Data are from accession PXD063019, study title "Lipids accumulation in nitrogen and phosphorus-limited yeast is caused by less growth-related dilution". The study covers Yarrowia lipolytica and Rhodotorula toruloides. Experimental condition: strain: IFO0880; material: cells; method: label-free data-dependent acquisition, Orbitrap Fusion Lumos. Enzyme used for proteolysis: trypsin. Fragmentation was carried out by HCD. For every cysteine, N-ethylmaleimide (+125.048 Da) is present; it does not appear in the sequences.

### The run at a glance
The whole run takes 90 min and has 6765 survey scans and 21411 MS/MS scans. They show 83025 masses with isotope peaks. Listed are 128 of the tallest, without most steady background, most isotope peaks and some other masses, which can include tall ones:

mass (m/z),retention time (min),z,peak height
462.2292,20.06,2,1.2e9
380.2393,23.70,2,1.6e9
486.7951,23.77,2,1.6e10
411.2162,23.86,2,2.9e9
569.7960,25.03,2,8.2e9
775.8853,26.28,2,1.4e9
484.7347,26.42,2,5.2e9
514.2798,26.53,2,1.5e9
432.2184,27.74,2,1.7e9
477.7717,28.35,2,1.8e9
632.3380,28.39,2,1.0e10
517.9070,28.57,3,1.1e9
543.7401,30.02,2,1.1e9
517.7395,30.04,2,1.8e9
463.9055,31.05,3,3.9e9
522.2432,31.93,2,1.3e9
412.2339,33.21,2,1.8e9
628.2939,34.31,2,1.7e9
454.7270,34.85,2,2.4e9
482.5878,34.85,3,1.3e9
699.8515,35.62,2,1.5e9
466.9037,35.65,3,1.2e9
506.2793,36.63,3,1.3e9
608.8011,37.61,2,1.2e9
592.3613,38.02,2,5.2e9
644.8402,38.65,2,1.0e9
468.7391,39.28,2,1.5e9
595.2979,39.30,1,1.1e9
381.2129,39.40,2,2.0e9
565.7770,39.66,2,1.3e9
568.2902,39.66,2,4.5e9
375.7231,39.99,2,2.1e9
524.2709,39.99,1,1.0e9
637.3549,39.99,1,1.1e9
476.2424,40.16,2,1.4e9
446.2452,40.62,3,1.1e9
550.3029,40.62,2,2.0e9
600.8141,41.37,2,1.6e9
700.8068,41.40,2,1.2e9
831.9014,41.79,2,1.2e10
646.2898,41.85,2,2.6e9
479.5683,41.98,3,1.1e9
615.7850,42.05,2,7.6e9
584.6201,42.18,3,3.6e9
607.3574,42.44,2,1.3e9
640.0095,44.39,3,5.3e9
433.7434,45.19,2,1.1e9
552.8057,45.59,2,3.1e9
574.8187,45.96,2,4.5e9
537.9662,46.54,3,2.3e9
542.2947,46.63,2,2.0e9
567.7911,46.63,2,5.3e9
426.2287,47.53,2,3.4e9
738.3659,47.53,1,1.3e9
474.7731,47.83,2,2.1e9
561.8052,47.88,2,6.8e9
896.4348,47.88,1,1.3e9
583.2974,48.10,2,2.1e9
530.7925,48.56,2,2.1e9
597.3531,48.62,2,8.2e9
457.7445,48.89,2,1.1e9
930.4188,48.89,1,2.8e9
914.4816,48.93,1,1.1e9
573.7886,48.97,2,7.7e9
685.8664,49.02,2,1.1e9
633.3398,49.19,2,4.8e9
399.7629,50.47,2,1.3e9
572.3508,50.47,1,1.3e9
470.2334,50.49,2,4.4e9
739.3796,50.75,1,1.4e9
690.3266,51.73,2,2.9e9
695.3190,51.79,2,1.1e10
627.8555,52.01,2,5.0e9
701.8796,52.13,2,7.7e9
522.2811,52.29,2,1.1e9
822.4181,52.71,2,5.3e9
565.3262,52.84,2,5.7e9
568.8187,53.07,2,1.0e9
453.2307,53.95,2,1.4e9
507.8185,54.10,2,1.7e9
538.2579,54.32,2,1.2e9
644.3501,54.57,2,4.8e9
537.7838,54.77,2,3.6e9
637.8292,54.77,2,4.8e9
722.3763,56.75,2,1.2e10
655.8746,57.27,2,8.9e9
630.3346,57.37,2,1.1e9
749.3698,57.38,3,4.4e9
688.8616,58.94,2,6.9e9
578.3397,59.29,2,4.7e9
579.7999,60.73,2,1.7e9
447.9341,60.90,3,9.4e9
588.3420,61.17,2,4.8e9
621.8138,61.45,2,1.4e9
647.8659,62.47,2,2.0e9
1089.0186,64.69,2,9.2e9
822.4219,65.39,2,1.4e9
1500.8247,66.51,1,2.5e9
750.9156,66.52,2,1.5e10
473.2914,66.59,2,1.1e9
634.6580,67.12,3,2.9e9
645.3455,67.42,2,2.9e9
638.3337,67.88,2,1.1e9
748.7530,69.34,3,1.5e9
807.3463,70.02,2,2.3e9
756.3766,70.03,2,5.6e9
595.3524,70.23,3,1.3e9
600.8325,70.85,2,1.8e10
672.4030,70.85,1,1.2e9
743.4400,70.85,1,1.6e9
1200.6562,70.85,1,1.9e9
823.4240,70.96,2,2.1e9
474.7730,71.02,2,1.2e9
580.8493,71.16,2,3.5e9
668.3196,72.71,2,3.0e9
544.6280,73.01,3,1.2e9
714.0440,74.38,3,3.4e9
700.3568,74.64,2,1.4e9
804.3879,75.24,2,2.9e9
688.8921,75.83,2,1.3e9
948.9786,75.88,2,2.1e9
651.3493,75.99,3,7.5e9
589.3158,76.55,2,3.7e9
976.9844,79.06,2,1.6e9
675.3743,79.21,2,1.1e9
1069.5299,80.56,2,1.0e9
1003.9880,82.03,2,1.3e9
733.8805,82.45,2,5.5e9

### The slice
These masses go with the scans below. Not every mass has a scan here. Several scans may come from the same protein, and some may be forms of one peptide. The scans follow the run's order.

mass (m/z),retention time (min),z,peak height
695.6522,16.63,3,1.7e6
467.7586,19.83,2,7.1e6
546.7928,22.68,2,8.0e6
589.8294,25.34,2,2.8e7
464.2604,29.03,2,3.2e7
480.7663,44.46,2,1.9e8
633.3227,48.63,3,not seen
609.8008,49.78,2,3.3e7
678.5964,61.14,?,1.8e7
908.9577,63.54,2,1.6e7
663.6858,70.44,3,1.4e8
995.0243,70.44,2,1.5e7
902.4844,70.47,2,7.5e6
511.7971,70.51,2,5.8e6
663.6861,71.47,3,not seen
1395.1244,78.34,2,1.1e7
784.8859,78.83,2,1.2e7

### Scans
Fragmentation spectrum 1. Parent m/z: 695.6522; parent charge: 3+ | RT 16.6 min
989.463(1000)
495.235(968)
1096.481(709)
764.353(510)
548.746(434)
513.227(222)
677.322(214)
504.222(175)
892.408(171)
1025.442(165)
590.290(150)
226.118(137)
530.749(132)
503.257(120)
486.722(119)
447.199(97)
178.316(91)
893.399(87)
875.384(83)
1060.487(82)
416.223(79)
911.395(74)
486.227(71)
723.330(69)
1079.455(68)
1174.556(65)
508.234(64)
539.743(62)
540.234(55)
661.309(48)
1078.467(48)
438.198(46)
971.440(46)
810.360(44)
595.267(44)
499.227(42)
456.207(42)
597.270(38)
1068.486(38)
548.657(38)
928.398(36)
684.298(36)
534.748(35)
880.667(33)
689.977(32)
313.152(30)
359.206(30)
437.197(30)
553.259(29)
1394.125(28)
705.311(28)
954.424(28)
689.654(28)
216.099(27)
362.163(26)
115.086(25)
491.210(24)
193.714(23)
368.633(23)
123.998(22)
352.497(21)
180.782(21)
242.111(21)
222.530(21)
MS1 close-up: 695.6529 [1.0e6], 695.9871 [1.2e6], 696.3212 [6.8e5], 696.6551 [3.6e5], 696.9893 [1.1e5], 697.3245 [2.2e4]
Fragment ions: y3 = 359.206, y4 = 416.223, y5 = 503.257, y6 = 590.290, y7 = 677.322, y8 = 764.353, y9 = 892.408, y10 = 989.463, y10++ = 495.235, y11 = 1060.487, y11++ = 530.749, y12 = 1174.556, y18++ = 893.399, b4 = 437.197, b5 = 508.234, b6 = 595.267, b7 = 723.330, b7++ = 362.163, b8 = 810.360, b9 = 911.395, b9++ = 456.207, b10 = 1025.442, b10++ = 513.227, b11 = 1096.481, b11++ = 548.746, b12++ = 597.270, b13++ = 661.309, y5-NH3 = 486.227, y9-NH3 = 875.384, y9-NH3++ = 438.198, y10-H2O = 971.440, y10-NH3++ = 486.722, b7-H2O = 705.311, b9-H2O++ = 447.199, b10-H2O++ = 504.222, b11-H2O = 1078.467, b11-NH3 = 1079.455, b11-H2O++ = 539.743, b11-NH3++ = 540.234, a11 = 1068.486, p-H2O+++ = 689.654, p-NH3+++ = 689.977, internal SQ = 216.099, internal PQ = 226.118, internal SGP = 242.111, internal PQS = 313.152
Hits:
1. PAMHASQSTNAPQSSSSGPSR	99%
From: BY PROTMAP: gi|472586103|gb|EMS23645.1| Frequency clock protein [Rhodosporidium toruloides NP11] gi|647395492|emb|CDR36945.1| RHTO0S02e08900g1_1 [Rhodosporidium toruloides] (FGENESH: predicted gene_1.181, A0A0K3C7A0)

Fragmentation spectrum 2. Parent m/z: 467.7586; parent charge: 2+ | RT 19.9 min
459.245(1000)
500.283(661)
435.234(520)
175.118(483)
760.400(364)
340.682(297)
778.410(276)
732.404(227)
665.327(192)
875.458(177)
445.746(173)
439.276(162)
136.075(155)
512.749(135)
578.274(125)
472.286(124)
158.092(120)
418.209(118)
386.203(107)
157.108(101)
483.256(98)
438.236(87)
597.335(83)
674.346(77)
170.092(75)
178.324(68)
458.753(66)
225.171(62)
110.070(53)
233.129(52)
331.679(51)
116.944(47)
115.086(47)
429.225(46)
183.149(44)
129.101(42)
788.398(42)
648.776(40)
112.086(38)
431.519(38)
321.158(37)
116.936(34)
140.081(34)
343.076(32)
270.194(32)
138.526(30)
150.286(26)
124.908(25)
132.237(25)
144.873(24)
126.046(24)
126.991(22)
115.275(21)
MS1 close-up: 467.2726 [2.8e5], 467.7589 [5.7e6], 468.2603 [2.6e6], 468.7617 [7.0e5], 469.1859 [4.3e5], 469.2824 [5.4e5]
Fragment ions: y1 = 175.118, y3 = 435.234, y5 = 665.327, y6 = 778.410, b2 = 270.194, b4 = 500.283, b5 = 597.335, b6 = 760.400, y1-H2O = 157.108, y1-NH3 = 158.092, y2-NH3 = 321.158, y3-NH3 = 418.209, b4-NH3 = 483.256, a4 = 472.286, a6 = 732.404, p-H2O++ = 458.753, p-NH3++ = 459.245, imm. R-NH3 = 112.086, imm. Y = 136.075
Hits:
1. RLTEPYR	95%
From: Glutamate synthase [NADH] (FGENESH: predicted gene_8.25, A0A0K3CF34)

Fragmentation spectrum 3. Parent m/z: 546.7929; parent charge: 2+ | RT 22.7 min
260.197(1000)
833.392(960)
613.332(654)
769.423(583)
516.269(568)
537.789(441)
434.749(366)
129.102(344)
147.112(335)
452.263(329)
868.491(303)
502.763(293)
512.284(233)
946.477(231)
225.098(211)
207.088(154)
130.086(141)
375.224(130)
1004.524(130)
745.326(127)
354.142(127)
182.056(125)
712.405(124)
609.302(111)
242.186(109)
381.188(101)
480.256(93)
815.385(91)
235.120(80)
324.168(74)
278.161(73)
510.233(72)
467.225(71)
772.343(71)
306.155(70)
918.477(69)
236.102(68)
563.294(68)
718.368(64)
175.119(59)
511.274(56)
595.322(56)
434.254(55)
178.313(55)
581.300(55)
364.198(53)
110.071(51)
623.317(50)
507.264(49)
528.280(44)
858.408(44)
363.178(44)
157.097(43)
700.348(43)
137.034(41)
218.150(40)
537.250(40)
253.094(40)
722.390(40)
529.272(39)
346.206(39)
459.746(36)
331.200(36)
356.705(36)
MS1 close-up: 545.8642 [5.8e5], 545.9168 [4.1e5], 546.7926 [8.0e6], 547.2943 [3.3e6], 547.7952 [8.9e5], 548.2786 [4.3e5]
Fragment ions: y1 = 147.112, y2 = 260.197, y3 = 375.224, y4 = 512.284, y5 = 613.332, y6 = 712.405, y6++ = 356.705, y7 = 769.423, y8 = 868.491, y8++ = 434.749, y9++ = 511.274, b2 = 225.098, b3 = 324.168, b4 = 381.188, b5 = 480.256, b6 = 581.300, b7 = 718.368, b8 = 833.392, b9 = 946.477, y1-H2O = 129.102, y1-NH3 = 130.086, y2-H2O = 242.186, y5-H2O = 595.322, y9-NH3 = 1004.524, y9-NH3++ = 502.763, b2-H2O = 207.088, b3-H2O = 306.155, b4-H2O = 363.178, b6-H2O = 563.294, b7-H2O = 700.348, b8-H2O = 815.385, a5 = 452.263, a9 = 918.477, p-H2O++ = 537.789, internal VG = 157.097, internal HD = 253.094, internal THD = 354.142, internal THDI = 467.225, imm. H = 110.071
Hits:
1. AH[Oxidation]VGVTHDIK	90%
From: Glutamate synthase [NADH] (FGENESH: predicted gene_8.25, A0A0K3CF34)

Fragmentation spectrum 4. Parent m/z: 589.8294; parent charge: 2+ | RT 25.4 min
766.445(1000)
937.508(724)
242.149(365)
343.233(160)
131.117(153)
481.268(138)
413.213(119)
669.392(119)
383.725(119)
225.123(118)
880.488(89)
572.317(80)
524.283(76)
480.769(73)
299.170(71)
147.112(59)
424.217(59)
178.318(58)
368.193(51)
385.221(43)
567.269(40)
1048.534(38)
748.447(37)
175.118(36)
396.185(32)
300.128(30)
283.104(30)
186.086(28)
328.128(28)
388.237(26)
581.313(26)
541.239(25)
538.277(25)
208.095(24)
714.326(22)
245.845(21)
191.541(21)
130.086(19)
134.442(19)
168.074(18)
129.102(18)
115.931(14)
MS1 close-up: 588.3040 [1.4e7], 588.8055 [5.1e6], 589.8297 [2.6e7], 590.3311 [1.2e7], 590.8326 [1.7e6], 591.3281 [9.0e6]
Fragment ions: y1 = 147.112, y3 = 343.233, y6 = 669.392, y7 = 766.445, y7++ = 383.725, y8 = 880.488, y9 = 937.508, b2 = 242.149, b3 = 299.170, b4 = 413.213, y1-H2O = 129.102, y1-NH3 = 130.086, y10-NH3 = 1048.534, y10-H2O++ = 524.283, b2-NH3 = 225.123, b4-NH3 = 396.185, a4 = 385.221, p-NH3++ = 581.313, internal QG = 186.086, internal QGN = 300.128, internal PPTQ = 424.217
Hits:
1. LQGNPPTQPVK	99%
From: BY PROTMAP: gi|472586103|gb|EMS23645.1| Frequency clock protein [Rhodosporidium toruloides NP11] gi|647395492|emb|CDR36945.1| RHTO0S02e08900g1_1 [Rhodosporidium toruloides] (FGENESH: predicted gene_1.181, A0A0K3C7A0)

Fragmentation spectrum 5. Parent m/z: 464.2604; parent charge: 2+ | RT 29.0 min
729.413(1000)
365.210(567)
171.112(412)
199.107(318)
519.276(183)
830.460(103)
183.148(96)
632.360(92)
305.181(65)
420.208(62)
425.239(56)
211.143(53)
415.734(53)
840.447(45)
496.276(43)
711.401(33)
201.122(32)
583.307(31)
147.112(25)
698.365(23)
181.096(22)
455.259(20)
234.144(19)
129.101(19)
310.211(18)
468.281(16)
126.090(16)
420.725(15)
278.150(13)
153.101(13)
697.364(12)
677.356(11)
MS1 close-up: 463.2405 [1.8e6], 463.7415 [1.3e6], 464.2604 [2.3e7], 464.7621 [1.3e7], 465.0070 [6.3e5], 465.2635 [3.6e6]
Fragment ions: y1 = 147.112, y2 = 234.144, y3 = 305.181, y4 = 420.208, y5 = 519.276, y6 = 632.360, y7 = 729.413, y7++ = 365.210, y8 = 830.460, y8++ = 415.734, b2 = 199.107, y1-H2O = 129.101, y7-H2O = 711.401, b2-H2O = 181.096, b3-H2O = 278.150, a2 = 171.112, p-H2O++ = 455.259, internal PI-CO = 183.148, internal PI = 211.143, internal PIV = 310.211, internal PIVD = 425.239, internal PIVDA = 496.276, internal PIVDAS = 583.307
Hits:
1. PTPIVDASK	99%
From: Glutamate synthase [NADH] (FGENESH: predicted gene_8.25, A0A0K3CF34)

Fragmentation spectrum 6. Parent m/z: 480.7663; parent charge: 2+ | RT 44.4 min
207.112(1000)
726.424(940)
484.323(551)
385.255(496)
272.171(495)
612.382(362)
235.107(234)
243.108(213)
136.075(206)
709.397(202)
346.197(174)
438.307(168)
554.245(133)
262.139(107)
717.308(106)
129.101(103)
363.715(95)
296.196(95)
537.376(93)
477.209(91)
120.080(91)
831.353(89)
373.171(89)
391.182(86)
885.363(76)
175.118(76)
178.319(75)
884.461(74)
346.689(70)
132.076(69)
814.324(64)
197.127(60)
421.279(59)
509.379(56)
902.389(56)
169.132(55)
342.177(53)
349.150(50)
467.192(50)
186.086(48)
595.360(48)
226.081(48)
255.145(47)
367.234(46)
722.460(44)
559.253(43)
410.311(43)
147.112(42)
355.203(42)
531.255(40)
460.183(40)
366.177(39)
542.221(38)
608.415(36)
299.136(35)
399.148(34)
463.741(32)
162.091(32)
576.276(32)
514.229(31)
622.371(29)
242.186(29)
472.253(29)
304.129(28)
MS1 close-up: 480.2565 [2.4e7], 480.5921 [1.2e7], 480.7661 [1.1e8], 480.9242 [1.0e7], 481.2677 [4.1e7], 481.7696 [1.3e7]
Fragment ions: y1 = 175.118, y2 = 272.171, y3 = 385.255, y4 = 484.323, y5 = 612.382, y6 = 726.424, y6++ = 363.715, b2 = 235.107, b3 = 349.150, b4 = 477.209, b5 = 576.276, y2-NH3 = 255.145, y5-NH3 = 595.360, y6-NH3 = 709.397, y6-NH3++ = 355.203, b4-NH3 = 460.183, b5-NH3 = 559.253, a2 = 207.112, p-NH3++ = 472.253, internal NQ = 243.108, internal NQV = 342.177, imm. F = 120.080
Hits:
1. SFNQVLPR	99%
From: Glutamate synthase [NADH] (FGENESH: predicted gene_8.25, A0A0K3CF34)
Likely interfering peptide: KIPVVANYYEDK, charge 3, m/z 480.26; its peaks: y1 = 147.112, b2 = 242.186, y2 = 262.139, y3 = 391.182, b4 = 438.307, b5 = 537.376, y4 = 554.245, b6 = 608.415, y5 = 717.308, y6 = 831.353, y7 = 902.389

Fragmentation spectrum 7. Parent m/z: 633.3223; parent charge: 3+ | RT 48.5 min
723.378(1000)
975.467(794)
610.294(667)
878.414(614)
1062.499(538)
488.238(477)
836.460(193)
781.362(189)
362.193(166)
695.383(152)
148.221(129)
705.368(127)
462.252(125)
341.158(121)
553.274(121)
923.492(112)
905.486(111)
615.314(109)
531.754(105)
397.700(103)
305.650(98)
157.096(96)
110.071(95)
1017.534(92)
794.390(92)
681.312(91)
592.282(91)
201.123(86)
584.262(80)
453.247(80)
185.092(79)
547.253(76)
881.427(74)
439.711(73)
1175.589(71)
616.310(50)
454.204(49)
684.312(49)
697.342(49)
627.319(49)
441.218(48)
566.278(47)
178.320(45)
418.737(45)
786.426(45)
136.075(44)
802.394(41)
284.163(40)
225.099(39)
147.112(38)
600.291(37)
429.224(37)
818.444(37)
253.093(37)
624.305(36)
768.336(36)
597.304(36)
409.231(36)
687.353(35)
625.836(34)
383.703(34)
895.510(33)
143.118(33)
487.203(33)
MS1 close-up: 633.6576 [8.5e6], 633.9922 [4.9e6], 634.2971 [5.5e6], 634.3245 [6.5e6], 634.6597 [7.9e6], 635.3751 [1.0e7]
Fragment ions: y4 = 547.253, y5 = 684.312, y6 = 781.362, y7 = 878.414, y7++ = 439.711, y8 = 975.467, y8++ = 488.238, y9 = 1062.499, y9++ = 531.754, y10 = 1175.589, b2 = 225.099, b5 = 454.204, b6 = 553.274, b7 = 610.294, b7++ = 305.650, b8 = 723.378, b8++ = 362.193, b9 = 836.460, b9++ = 418.737, b10 = 923.492, b10++ = 462.252, b16++ = 802.394, b7-H2O = 592.282, b8-H2O = 705.368, b9-H2O = 818.444, b10-H2O = 905.486, b10-H2O++ = 453.247, a8 = 695.383, p-H2O+++ = 627.319, internal GV = 157.096, internal SP = 185.092, internal IS = 201.123, internal HD = 253.093, internal PPPH = 429.224, internal PHHD = 487.203, internal PPHHD = 584.262, internal PHHDI = 600.291, internal PPPHHD = 681.312, internal PPHHDI = 697.342, imm. H = 110.071, imm. Y = 136.075
Hits:
1. HSTAGVGLISPPPHHDIY	99%
From: Glutamate synthase [NADH] (FGENESH: predicted gene_8.25, A0A0K3CF34)

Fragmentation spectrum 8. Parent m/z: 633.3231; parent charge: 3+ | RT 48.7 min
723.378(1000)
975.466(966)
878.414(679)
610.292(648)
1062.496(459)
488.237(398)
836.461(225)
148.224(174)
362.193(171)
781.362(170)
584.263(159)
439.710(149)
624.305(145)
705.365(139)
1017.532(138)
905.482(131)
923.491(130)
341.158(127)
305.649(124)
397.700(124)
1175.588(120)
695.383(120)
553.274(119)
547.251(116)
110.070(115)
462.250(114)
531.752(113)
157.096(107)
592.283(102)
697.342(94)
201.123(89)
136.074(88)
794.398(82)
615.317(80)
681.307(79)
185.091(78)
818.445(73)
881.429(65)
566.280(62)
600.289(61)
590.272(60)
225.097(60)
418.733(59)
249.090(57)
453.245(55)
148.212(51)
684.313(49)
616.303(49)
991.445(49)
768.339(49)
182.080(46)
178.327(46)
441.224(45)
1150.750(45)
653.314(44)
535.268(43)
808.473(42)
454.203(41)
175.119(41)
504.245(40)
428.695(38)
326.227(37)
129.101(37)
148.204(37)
The same precursor as scan 7 and at about the same time. Recurring here: that scan's y6, y7, y7++, y8, y8++, y9, y9++ and y10.
Fragment ions: y1 = 182.080, y4 = 547.251, y5 = 684.313, y6 = 781.362, y7 = 878.414, y7++ = 439.710, y8 = 975.466, y8++ = 488.237, y9 = 1062.496, y9++ = 531.752, y10 = 1175.588, b2 = 225.097, b5 = 454.203, b6 = 553.274, b7 = 610.292, b7++ = 305.649, b8 = 723.378, b8++ = 362.193, b9 = 836.461, b9++ = 418.733, b10 = 923.491, b10++ = 462.250, b7-H2O = 592.283, b8-H2O = 705.365, b9-H2O = 818.445, b10-H2O = 905.482, b10-H2O++ = 453.245, a8 = 695.383, internal GV-CO = 129.101, internal GV = 157.096, internal SP = 185.091, internal IS = 201.123, internal PPPHH = 566.280, internal PHHDI = 600.289, internal PPPHHD = 681.307, internal PPHHDI = 697.342, imm. H = 110.070, imm. Y = 136.074
Hits:
1. HSTAGVGLISPPPHHDIY	99%
From: Glutamate synthase [NADH] (FGENESH: predicted gene_8.25, A0A0K3CF34)

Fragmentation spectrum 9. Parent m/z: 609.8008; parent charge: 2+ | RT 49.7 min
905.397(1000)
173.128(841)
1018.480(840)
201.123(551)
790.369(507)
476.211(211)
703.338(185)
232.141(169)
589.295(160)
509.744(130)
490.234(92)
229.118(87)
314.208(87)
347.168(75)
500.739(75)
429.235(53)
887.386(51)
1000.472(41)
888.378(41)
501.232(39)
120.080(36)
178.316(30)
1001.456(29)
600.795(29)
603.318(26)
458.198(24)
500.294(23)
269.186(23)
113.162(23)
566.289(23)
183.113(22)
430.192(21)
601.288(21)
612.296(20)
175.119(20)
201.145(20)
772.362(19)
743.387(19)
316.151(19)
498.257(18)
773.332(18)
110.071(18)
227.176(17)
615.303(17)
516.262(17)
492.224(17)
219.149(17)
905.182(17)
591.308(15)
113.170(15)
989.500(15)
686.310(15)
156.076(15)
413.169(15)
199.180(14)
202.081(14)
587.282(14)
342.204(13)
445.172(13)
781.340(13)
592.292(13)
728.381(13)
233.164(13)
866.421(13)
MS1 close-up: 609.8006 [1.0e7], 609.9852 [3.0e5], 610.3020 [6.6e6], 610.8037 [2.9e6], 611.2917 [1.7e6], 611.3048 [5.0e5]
Fragment ions: y1 = 175.119, y2 = 232.141, y3 = 347.168, y4 = 476.211, y5 = 589.295, y6 = 703.338, y7 = 790.369, y8 = 905.397, y9 = 1018.480, y9++ = 509.744, y10++ = 566.289, b2 = 201.123, b3 = 314.208, b4 = 429.235, b5 = 516.262, y4-H2O = 458.198, y6-NH3 = 686.310, y7-H2O = 772.362, y8-H2O = 887.386, y8-NH3 = 888.378, y9-H2O = 1000.472, y9-NH3 = 1001.456, y9-H2O++ = 500.739, y9-NH3++ = 501.232, b2-H2O = 183.113, b5-H2O = 498.257, b6-H2O = 612.296, a2 = 173.128, p-H2O++ = 600.795, p-NH3++ = 601.288, internal LL-CO = 199.180, internal SN = 202.081, internal LL = 227.176, internal LD = 229.118, internal LDS = 316.151, internal LLD = 342.204, internal LDSN = 430.192
Hits:
1. SLLDSNLEDGR	99%
From: Glutamate synthase [NADH] (FGENESH: predicted gene_8.25, A0A0K3CF34)

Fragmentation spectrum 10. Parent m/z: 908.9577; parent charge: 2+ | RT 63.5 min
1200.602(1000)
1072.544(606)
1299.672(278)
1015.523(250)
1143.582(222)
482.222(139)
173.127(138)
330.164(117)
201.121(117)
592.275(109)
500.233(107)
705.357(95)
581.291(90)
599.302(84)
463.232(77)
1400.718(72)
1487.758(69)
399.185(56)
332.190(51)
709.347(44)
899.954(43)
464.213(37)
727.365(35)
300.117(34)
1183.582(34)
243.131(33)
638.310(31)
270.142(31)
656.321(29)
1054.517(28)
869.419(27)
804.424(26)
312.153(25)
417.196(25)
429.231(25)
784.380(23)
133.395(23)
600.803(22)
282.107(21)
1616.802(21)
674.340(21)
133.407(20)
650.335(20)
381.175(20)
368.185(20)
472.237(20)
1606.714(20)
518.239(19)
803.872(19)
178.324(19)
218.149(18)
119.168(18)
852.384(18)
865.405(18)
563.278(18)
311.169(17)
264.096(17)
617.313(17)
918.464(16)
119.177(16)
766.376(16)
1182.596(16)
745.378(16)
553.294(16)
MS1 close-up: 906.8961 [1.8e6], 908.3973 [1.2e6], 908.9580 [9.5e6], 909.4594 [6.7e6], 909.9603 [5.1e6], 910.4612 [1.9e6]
Fragment ions: y2 = 218.149, y3 = 332.190, y4 = 463.232, y5 = 592.275, y6 = 705.357, y7 = 804.424, y8 = 918.464, y9 = 1015.523, y10 = 1072.544, y11 = 1143.582, y12 = 1200.602, y12++ = 600.803, y13 = 1299.672, y13++ = 650.335, y14 = 1400.718, y15 = 1487.758, y16 = 1616.802, b2 = 201.121, b3 = 330.164, b4 = 417.196, b5 = 518.239, b6 = 617.313, b7 = 674.340, b8 = 745.378, y10-H2O = 1054.517, y12-H2O = 1182.596, y12-NH3 = 1183.582, b3-H2O = 312.153, b4-H2O = 399.185, b5-H2O = 500.233, b6-H2O = 599.302, b7-H2O = 656.321, b8-H2O = 727.365, b9-H2O = 784.380, a2 = 173.127, p-H2O++ = 899.954, internal LE = 243.131, internal PNV = 311.169, internal PNVLE = 553.294
Hits:
1. SLESTVGAGPNVLEMNAK	99%
From: Glutamate synthase [NADH] (FGENESH: predicted gene_8.25, A0A0K3CF34)

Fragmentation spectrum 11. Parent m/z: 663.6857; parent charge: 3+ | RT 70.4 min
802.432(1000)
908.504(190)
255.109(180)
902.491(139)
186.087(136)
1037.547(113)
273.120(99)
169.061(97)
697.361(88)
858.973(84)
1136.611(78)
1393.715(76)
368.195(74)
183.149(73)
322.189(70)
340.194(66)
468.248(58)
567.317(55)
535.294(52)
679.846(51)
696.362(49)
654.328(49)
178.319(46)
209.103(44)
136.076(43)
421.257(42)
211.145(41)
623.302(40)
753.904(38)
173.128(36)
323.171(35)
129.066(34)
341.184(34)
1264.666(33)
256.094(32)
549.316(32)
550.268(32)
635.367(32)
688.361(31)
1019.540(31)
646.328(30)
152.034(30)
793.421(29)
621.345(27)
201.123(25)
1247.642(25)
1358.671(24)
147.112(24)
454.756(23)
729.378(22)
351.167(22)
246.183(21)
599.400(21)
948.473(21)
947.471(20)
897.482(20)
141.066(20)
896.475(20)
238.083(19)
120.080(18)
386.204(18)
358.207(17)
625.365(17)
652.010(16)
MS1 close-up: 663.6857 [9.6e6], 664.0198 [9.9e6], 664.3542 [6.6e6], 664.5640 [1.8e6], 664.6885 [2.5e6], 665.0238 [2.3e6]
Fragment ions: y1 = 147.112, y2 = 246.183, y5 = 625.365, y7 = 908.504, y7++ = 454.756, y8 = 1037.547, y9 = 1136.611, y10 = 1264.666, y11 = 1393.715, y11++ = 697.361, y12++ = 753.904, y13++ = 802.432, y14++ = 858.973, y15++ = 902.491, b2 = 186.087, b3 = 273.120, b4 = 386.204, y8-H2O = 1019.540, y10-NH3 = 1247.642, y11-H2O++ = 688.361, b2-NH3 = 169.061, b3-H2O = 255.109, b3-NH3 = 256.094, b4-H2O = 368.195, a4 = 358.207, internal SI-CO = 173.128, internal IP-CO = 183.149, internal SI = 201.123, internal IP = 211.145, internal PIEQ = 468.248, internal PIEQV = 567.317, internal PIEQVE = 696.362
Hits:
1. GQSIPIEQVEPWHEIVK	99%
From: Glutamate synthase [NADH] (FGENESH: predicted gene_8.25, A0A0K3CF34)

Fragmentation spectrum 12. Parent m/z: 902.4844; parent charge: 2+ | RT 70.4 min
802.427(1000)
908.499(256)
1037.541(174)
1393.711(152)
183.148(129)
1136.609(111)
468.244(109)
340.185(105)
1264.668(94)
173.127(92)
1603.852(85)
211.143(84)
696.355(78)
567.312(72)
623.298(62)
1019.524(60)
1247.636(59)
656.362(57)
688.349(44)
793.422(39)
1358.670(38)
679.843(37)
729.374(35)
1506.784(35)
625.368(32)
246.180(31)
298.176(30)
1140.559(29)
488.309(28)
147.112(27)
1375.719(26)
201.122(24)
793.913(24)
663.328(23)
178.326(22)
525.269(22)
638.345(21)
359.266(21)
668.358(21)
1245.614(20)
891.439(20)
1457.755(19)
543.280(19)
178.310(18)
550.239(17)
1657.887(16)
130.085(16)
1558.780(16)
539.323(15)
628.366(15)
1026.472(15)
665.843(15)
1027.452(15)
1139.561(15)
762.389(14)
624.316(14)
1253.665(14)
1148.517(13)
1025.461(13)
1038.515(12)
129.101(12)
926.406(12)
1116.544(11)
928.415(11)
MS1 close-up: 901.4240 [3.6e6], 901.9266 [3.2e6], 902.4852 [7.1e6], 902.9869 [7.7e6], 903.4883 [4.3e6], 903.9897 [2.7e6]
Relative to scan 11, this peptide measures about 185.08 Da lighter. Shared peaks include scan 11's y2, y5, y7, y8, y9, y10, y11 and y13++. Moved by the same mass: that scan's b4 to 201.122 (b2 here).
Fragment ions: y1 = 147.112, y2 = 246.180, y3 = 359.266, y4 = 488.309, y5 = 625.368, y7 = 908.499, y8 = 1037.541, y9 = 1136.609, y10 = 1264.668, y11 = 1393.711, y12 = 1506.784, y13 = 1603.852, y13++ = 802.427, b2 = 201.122, b3 = 298.176, b6 = 668.358, b13 = 1558.780, b14 = 1657.887, y1-H2O = 129.101, y1-NH3 = 130.085, y6-H2O = 793.422, y8-H2O = 1019.524, y10-NH3 = 1247.636, y10-NH3++ = 624.316, y11-H2O = 1375.719, y11-H2O++ = 688.349, y13-NH3++ = 793.913, a2 = 173.127, internal IP-CO = 183.148, internal IP = 211.143, internal PIE = 340.185, internal PIEQ = 468.244, internal EPWH = 550.239, internal PIEQV = 567.312, internal PWHEI = 663.328, internal PIEQVE = 696.355, internal PWHEIV = 762.389
Hits:
1. SIPIEQVEPWHEIVK	99%
From: Glutamate synthase [NADH] (FGENESH: predicted gene_8.25, A0A0K3CF34)

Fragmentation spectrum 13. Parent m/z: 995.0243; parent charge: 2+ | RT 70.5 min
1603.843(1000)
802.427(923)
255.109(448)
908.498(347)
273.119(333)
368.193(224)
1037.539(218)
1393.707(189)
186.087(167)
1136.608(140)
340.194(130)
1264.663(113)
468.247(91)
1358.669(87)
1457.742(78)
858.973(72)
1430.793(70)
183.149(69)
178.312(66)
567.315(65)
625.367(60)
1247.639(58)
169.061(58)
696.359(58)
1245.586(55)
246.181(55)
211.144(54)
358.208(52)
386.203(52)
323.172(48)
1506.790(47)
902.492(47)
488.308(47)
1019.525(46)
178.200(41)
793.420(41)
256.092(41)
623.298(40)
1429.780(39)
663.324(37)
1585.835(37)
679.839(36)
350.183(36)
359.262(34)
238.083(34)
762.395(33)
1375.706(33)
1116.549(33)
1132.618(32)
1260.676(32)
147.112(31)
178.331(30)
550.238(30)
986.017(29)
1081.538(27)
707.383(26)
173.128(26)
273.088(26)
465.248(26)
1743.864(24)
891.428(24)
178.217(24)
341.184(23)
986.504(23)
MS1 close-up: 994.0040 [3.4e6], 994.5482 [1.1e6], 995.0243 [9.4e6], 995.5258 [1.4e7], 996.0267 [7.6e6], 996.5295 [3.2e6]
Same neutral mass as scan 11, at another charge and at about the same time. Recurring here: scan 11's y7, y8, y9, y10, y11, y13++, y14++ and y15++.
Fragment ions: y1 = 147.112, y2 = 246.181, y3 = 359.262, y4 = 488.308, y5 = 625.367, y7 = 908.498, y8 = 1037.539, y9 = 1136.608, y10 = 1264.663, y11 = 1393.707, y12 = 1506.790, y13 = 1603.843, y13++ = 802.427, y14++ = 858.973, y15++ = 902.492, b2 = 186.087, b3 = 273.119, b4 = 386.203, b10 = 1081.538, b15 = 1743.864, y8-H2O = 1019.525, y10-NH3 = 1247.639, y11-H2O = 1375.706, y13-H2O = 1585.835, b2-NH3 = 169.061, b3-H2O = 255.109, b3-NH3 = 256.092, b4-H2O = 368.193, b5-H2O = 465.248, a4 = 358.208, p-H2O++ = 986.017, p-NH3++ = 986.504, internal IP-CO = 183.149, internal IP = 211.144, internal PIEQ = 468.247, internal EPWH = 550.238, internal PIEQV = 567.315, internal PWHEI = 663.324, internal PIEQVE = 696.359, internal PWHEIV = 762.395
Hits:
1. GQSIPIEQVEPWHEIVK	99%
From: Glutamate synthase [NADH] (FGENESH: predicted gene_8.25, A0A0K3CF34)

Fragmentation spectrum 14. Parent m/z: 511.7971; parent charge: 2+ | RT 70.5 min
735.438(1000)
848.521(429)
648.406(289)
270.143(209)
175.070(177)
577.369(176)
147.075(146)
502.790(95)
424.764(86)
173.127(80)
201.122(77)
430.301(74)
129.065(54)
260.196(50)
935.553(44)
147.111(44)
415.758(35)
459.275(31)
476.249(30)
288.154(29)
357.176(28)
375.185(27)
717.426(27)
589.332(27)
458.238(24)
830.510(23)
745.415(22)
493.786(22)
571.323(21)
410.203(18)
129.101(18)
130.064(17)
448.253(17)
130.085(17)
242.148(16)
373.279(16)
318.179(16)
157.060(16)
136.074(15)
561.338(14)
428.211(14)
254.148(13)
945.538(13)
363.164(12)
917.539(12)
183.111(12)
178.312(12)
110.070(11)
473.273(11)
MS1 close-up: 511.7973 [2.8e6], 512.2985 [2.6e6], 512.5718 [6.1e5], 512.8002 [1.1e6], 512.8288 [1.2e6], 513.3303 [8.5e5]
Fragment ions: y1 = 147.111, y2 = 260.196, y3 = 373.279, y4 = 430.301, y5 = 577.369, y6 = 648.406, y7 = 735.438, y8 = 848.521, y8++ = 424.764, y9 = 935.553, b2 = 175.070, b3 = 288.154, b4 = 375.185, y1-H2O = 129.101, y1-NH3 = 130.085, y7-H2O = 717.426, y8-H2O = 830.510, y8-H2O++ = 415.758, y9-H2O = 917.539, y9-H2O++ = 459.275, b2-H2O = 157.060, b3-H2O = 270.143, b4-H2O = 357.176, b5-H2O = 428.211, a2 = 147.075, p-H2O++ = 502.790, internal SL-CO = 173.127, internal SL-H2O = 183.111, internal SL = 201.122, internal FGL = 318.179, internal SAFG = 363.164
Hits:
1. SSLSAFGLLK	99%
From: Proteophosphoglycan ppg4 (FGENESH: predicted gene_12.175, A0A0K3CKG1)

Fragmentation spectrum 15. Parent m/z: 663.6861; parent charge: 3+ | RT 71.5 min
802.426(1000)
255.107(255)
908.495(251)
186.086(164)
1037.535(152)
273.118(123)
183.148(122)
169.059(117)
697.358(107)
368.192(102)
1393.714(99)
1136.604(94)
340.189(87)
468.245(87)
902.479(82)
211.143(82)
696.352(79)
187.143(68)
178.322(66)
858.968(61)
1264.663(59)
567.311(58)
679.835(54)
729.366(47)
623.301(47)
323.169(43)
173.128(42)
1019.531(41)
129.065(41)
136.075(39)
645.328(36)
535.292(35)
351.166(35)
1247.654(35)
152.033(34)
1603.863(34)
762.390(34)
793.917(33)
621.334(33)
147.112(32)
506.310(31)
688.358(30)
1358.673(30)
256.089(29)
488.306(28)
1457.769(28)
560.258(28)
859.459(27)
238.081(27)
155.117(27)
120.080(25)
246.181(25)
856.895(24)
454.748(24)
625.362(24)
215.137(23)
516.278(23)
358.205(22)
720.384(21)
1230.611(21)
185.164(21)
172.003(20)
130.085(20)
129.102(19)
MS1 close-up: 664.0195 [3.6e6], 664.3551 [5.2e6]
Same precursor as scan 11. Shared peaks include that scan's y8, y9, y10, y11, y11++, y13++, y14++ and y15++.
Fragment ions: y1 = 147.112, y2 = 246.181, y4 = 488.306, y5 = 625.362, y7 = 908.495, y7++ = 454.748, y8 = 1037.535, y9 = 1136.604, y10 = 1264.663, y11 = 1393.714, y11++ = 697.358, y13 = 1603.863, y13++ = 802.426, y14++ = 858.968, y15++ = 902.479, b2 = 186.086, b3 = 273.118, y1-H2O = 129.102, y1-NH3 = 130.085, y8-H2O = 1019.531, y10-NH3 = 1247.654, y11-H2O++ = 688.358, y13-NH3++ = 793.917, b2-NH3 = 169.059, b3-H2O = 255.107, b3-NH3 = 256.089, b4-H2O = 368.192, internal IP-CO = 183.148, internal IP = 211.143, internal PIEQ = 468.245, internal PIEQV = 567.311, internal PIEQVE = 696.352, internal PWHEIV = 762.390
Hits:
1. GQSIPIEQVEPWHEIVK	99%
From: Glutamate synthase [NADH] (FGENESH: predicted gene_8.25, A0A0K3CF34)

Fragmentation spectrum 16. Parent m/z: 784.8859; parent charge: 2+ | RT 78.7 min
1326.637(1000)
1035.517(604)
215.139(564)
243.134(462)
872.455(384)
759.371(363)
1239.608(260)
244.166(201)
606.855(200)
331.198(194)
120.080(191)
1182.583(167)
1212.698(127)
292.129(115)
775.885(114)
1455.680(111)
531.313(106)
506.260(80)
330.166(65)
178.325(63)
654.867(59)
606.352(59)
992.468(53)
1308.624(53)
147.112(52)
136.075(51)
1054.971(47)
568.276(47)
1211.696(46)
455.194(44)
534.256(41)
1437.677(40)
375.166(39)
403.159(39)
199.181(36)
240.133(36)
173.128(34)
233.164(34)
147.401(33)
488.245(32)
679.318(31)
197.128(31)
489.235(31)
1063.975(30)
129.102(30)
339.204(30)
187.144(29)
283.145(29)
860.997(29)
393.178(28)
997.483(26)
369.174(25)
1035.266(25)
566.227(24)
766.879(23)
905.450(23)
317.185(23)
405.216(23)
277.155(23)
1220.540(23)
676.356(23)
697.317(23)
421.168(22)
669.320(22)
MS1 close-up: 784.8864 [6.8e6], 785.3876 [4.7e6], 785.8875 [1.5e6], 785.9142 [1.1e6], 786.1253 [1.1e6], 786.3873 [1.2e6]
Fragment ions: y1 = 147.112, y2 = 244.166, y3 = 331.198, y5 = 531.313, y6 = 759.371, y7 = 872.455, y8 = 1035.517, y9 = 1182.583, y10 = 1239.608, y11 = 1326.637, y12 = 1455.680, b2 = 243.134, b3 = 330.166, b5 = 534.256, b6 = 697.317, y1-H2O = 129.102, y11-H2O = 1308.624, y12-H2O = 1437.677, b4-H2O = 369.174, a2 = 215.139, a5 = 506.260, a6 = 669.320, p-H2O++ = 775.885, internal YI = 277.155, internal SGF = 292.129, internal ESGF = 421.168, internal SGFY = 455.194, imm. F = 120.080, imm. Y = 136.075
Hits:
1. LESGFYICSLSPK	99%
From: Glutamate synthase [NADH] (FGENESH: predicted gene_8.25, A0A0K3CF34)

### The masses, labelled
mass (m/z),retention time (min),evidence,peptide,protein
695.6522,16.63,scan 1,PAMHASQSTNAPQSSSSGPSR,BY PROTMAP: gi|472586103|gb|EMS23645.1| Frequency clock protein [Rhodosporidium toruloides NP11] gi|647395492|emb|CDR36945.1| RHTO0S02e08900g1_1 [Rhodosporidium toruloides] (A0A0K3C7A0)
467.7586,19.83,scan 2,RLTEPYR,Glutamate synthase [NADH] (A0A0K3CF34)
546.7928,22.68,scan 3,AH[Oxidation]VGVTHDIK,Glutamate synthase [NADH] (A0A0K3CF34)
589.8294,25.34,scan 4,LQGNPPTQPVK,BY PROTMAP: gi|472586103|gb|EMS23645.1| Frequency clock protein [Rhodosporidium toruloides NP11] gi|647395492|emb|CDR36945.1| RHTO0S02e08900g1_1 [Rhodosporidium toruloides] (A0A0K3C7A0)
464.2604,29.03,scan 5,PTPIVDASK,Glutamate synthase [NADH] (A0A0K3CF34)
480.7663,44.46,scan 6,SFNQVLPR,Glutamate synthase [NADH] (A0A0K3CF34)
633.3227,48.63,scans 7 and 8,HSTAGVGLISPPPHHDIY,Glutamate synthase [NADH] (A0A0K3CF34)
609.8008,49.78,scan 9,SLLDSNLEDGR,Glutamate synthase [NADH] (A0A0K3CF34)
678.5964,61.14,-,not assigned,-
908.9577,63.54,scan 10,SLESTVGAGPNVLEMNAK,Glutamate synthase [NADH] (A0A0K3CF34)
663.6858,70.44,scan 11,GQSIPIEQVEPWHEIVK,Glutamate synthase [NADH] (A0A0K3CF34)
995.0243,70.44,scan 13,GQSIPIEQVEPWHEIVK,Glutamate synthase [NADH] (A0A0K3CF34)
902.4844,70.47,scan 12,SIPIEQVEPWHEIVK,Glutamate synthase [NADH] (A0A0K3CF34)
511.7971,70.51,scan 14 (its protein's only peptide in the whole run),SSLSAFGLLK,Proteophosphoglycan ppg4 (A0A0K3CKG1) (rests on one peptide)
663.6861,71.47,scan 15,GQSIPIEQVEPWHEIVK,Glutamate synthase [NADH] (A0A0K3CF34)
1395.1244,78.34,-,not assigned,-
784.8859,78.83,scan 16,LESGFYICSLSPK,Glutamate synthase [NADH] (A0A0K3CF34)

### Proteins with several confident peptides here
- Scans 1 and 4: 2 peptides of BY PROTMAP: gi|472586103|gb|EMS23645.1| Frequency clock protein [Rhodosporidium toruloides NP11] gi|647395492|emb|CDR36945.1| RHTO0S02e08900g1_1 [Rhodosporidium toruloides] (FGENESH: predicted gene_1.181, A0A0K3C7A0). These scans cover residues 61-81 and 693-703 of its 1080 residues.
- Scans 2, 3, 5, 6, 7, 8, 9, 10, 11, 12, 13, 15 and 16: 10 peptides of Glutamate synthase [NADH] (FGENESH: predicted gene_8.25, A0A0K3CF34). These scans cover residues 259-271, 623-640, 948-964, 1071-1088, 1567-1574, 1607-1615, 1663-1669, 1867-1876 and 1920-1930 of its 2169 residues.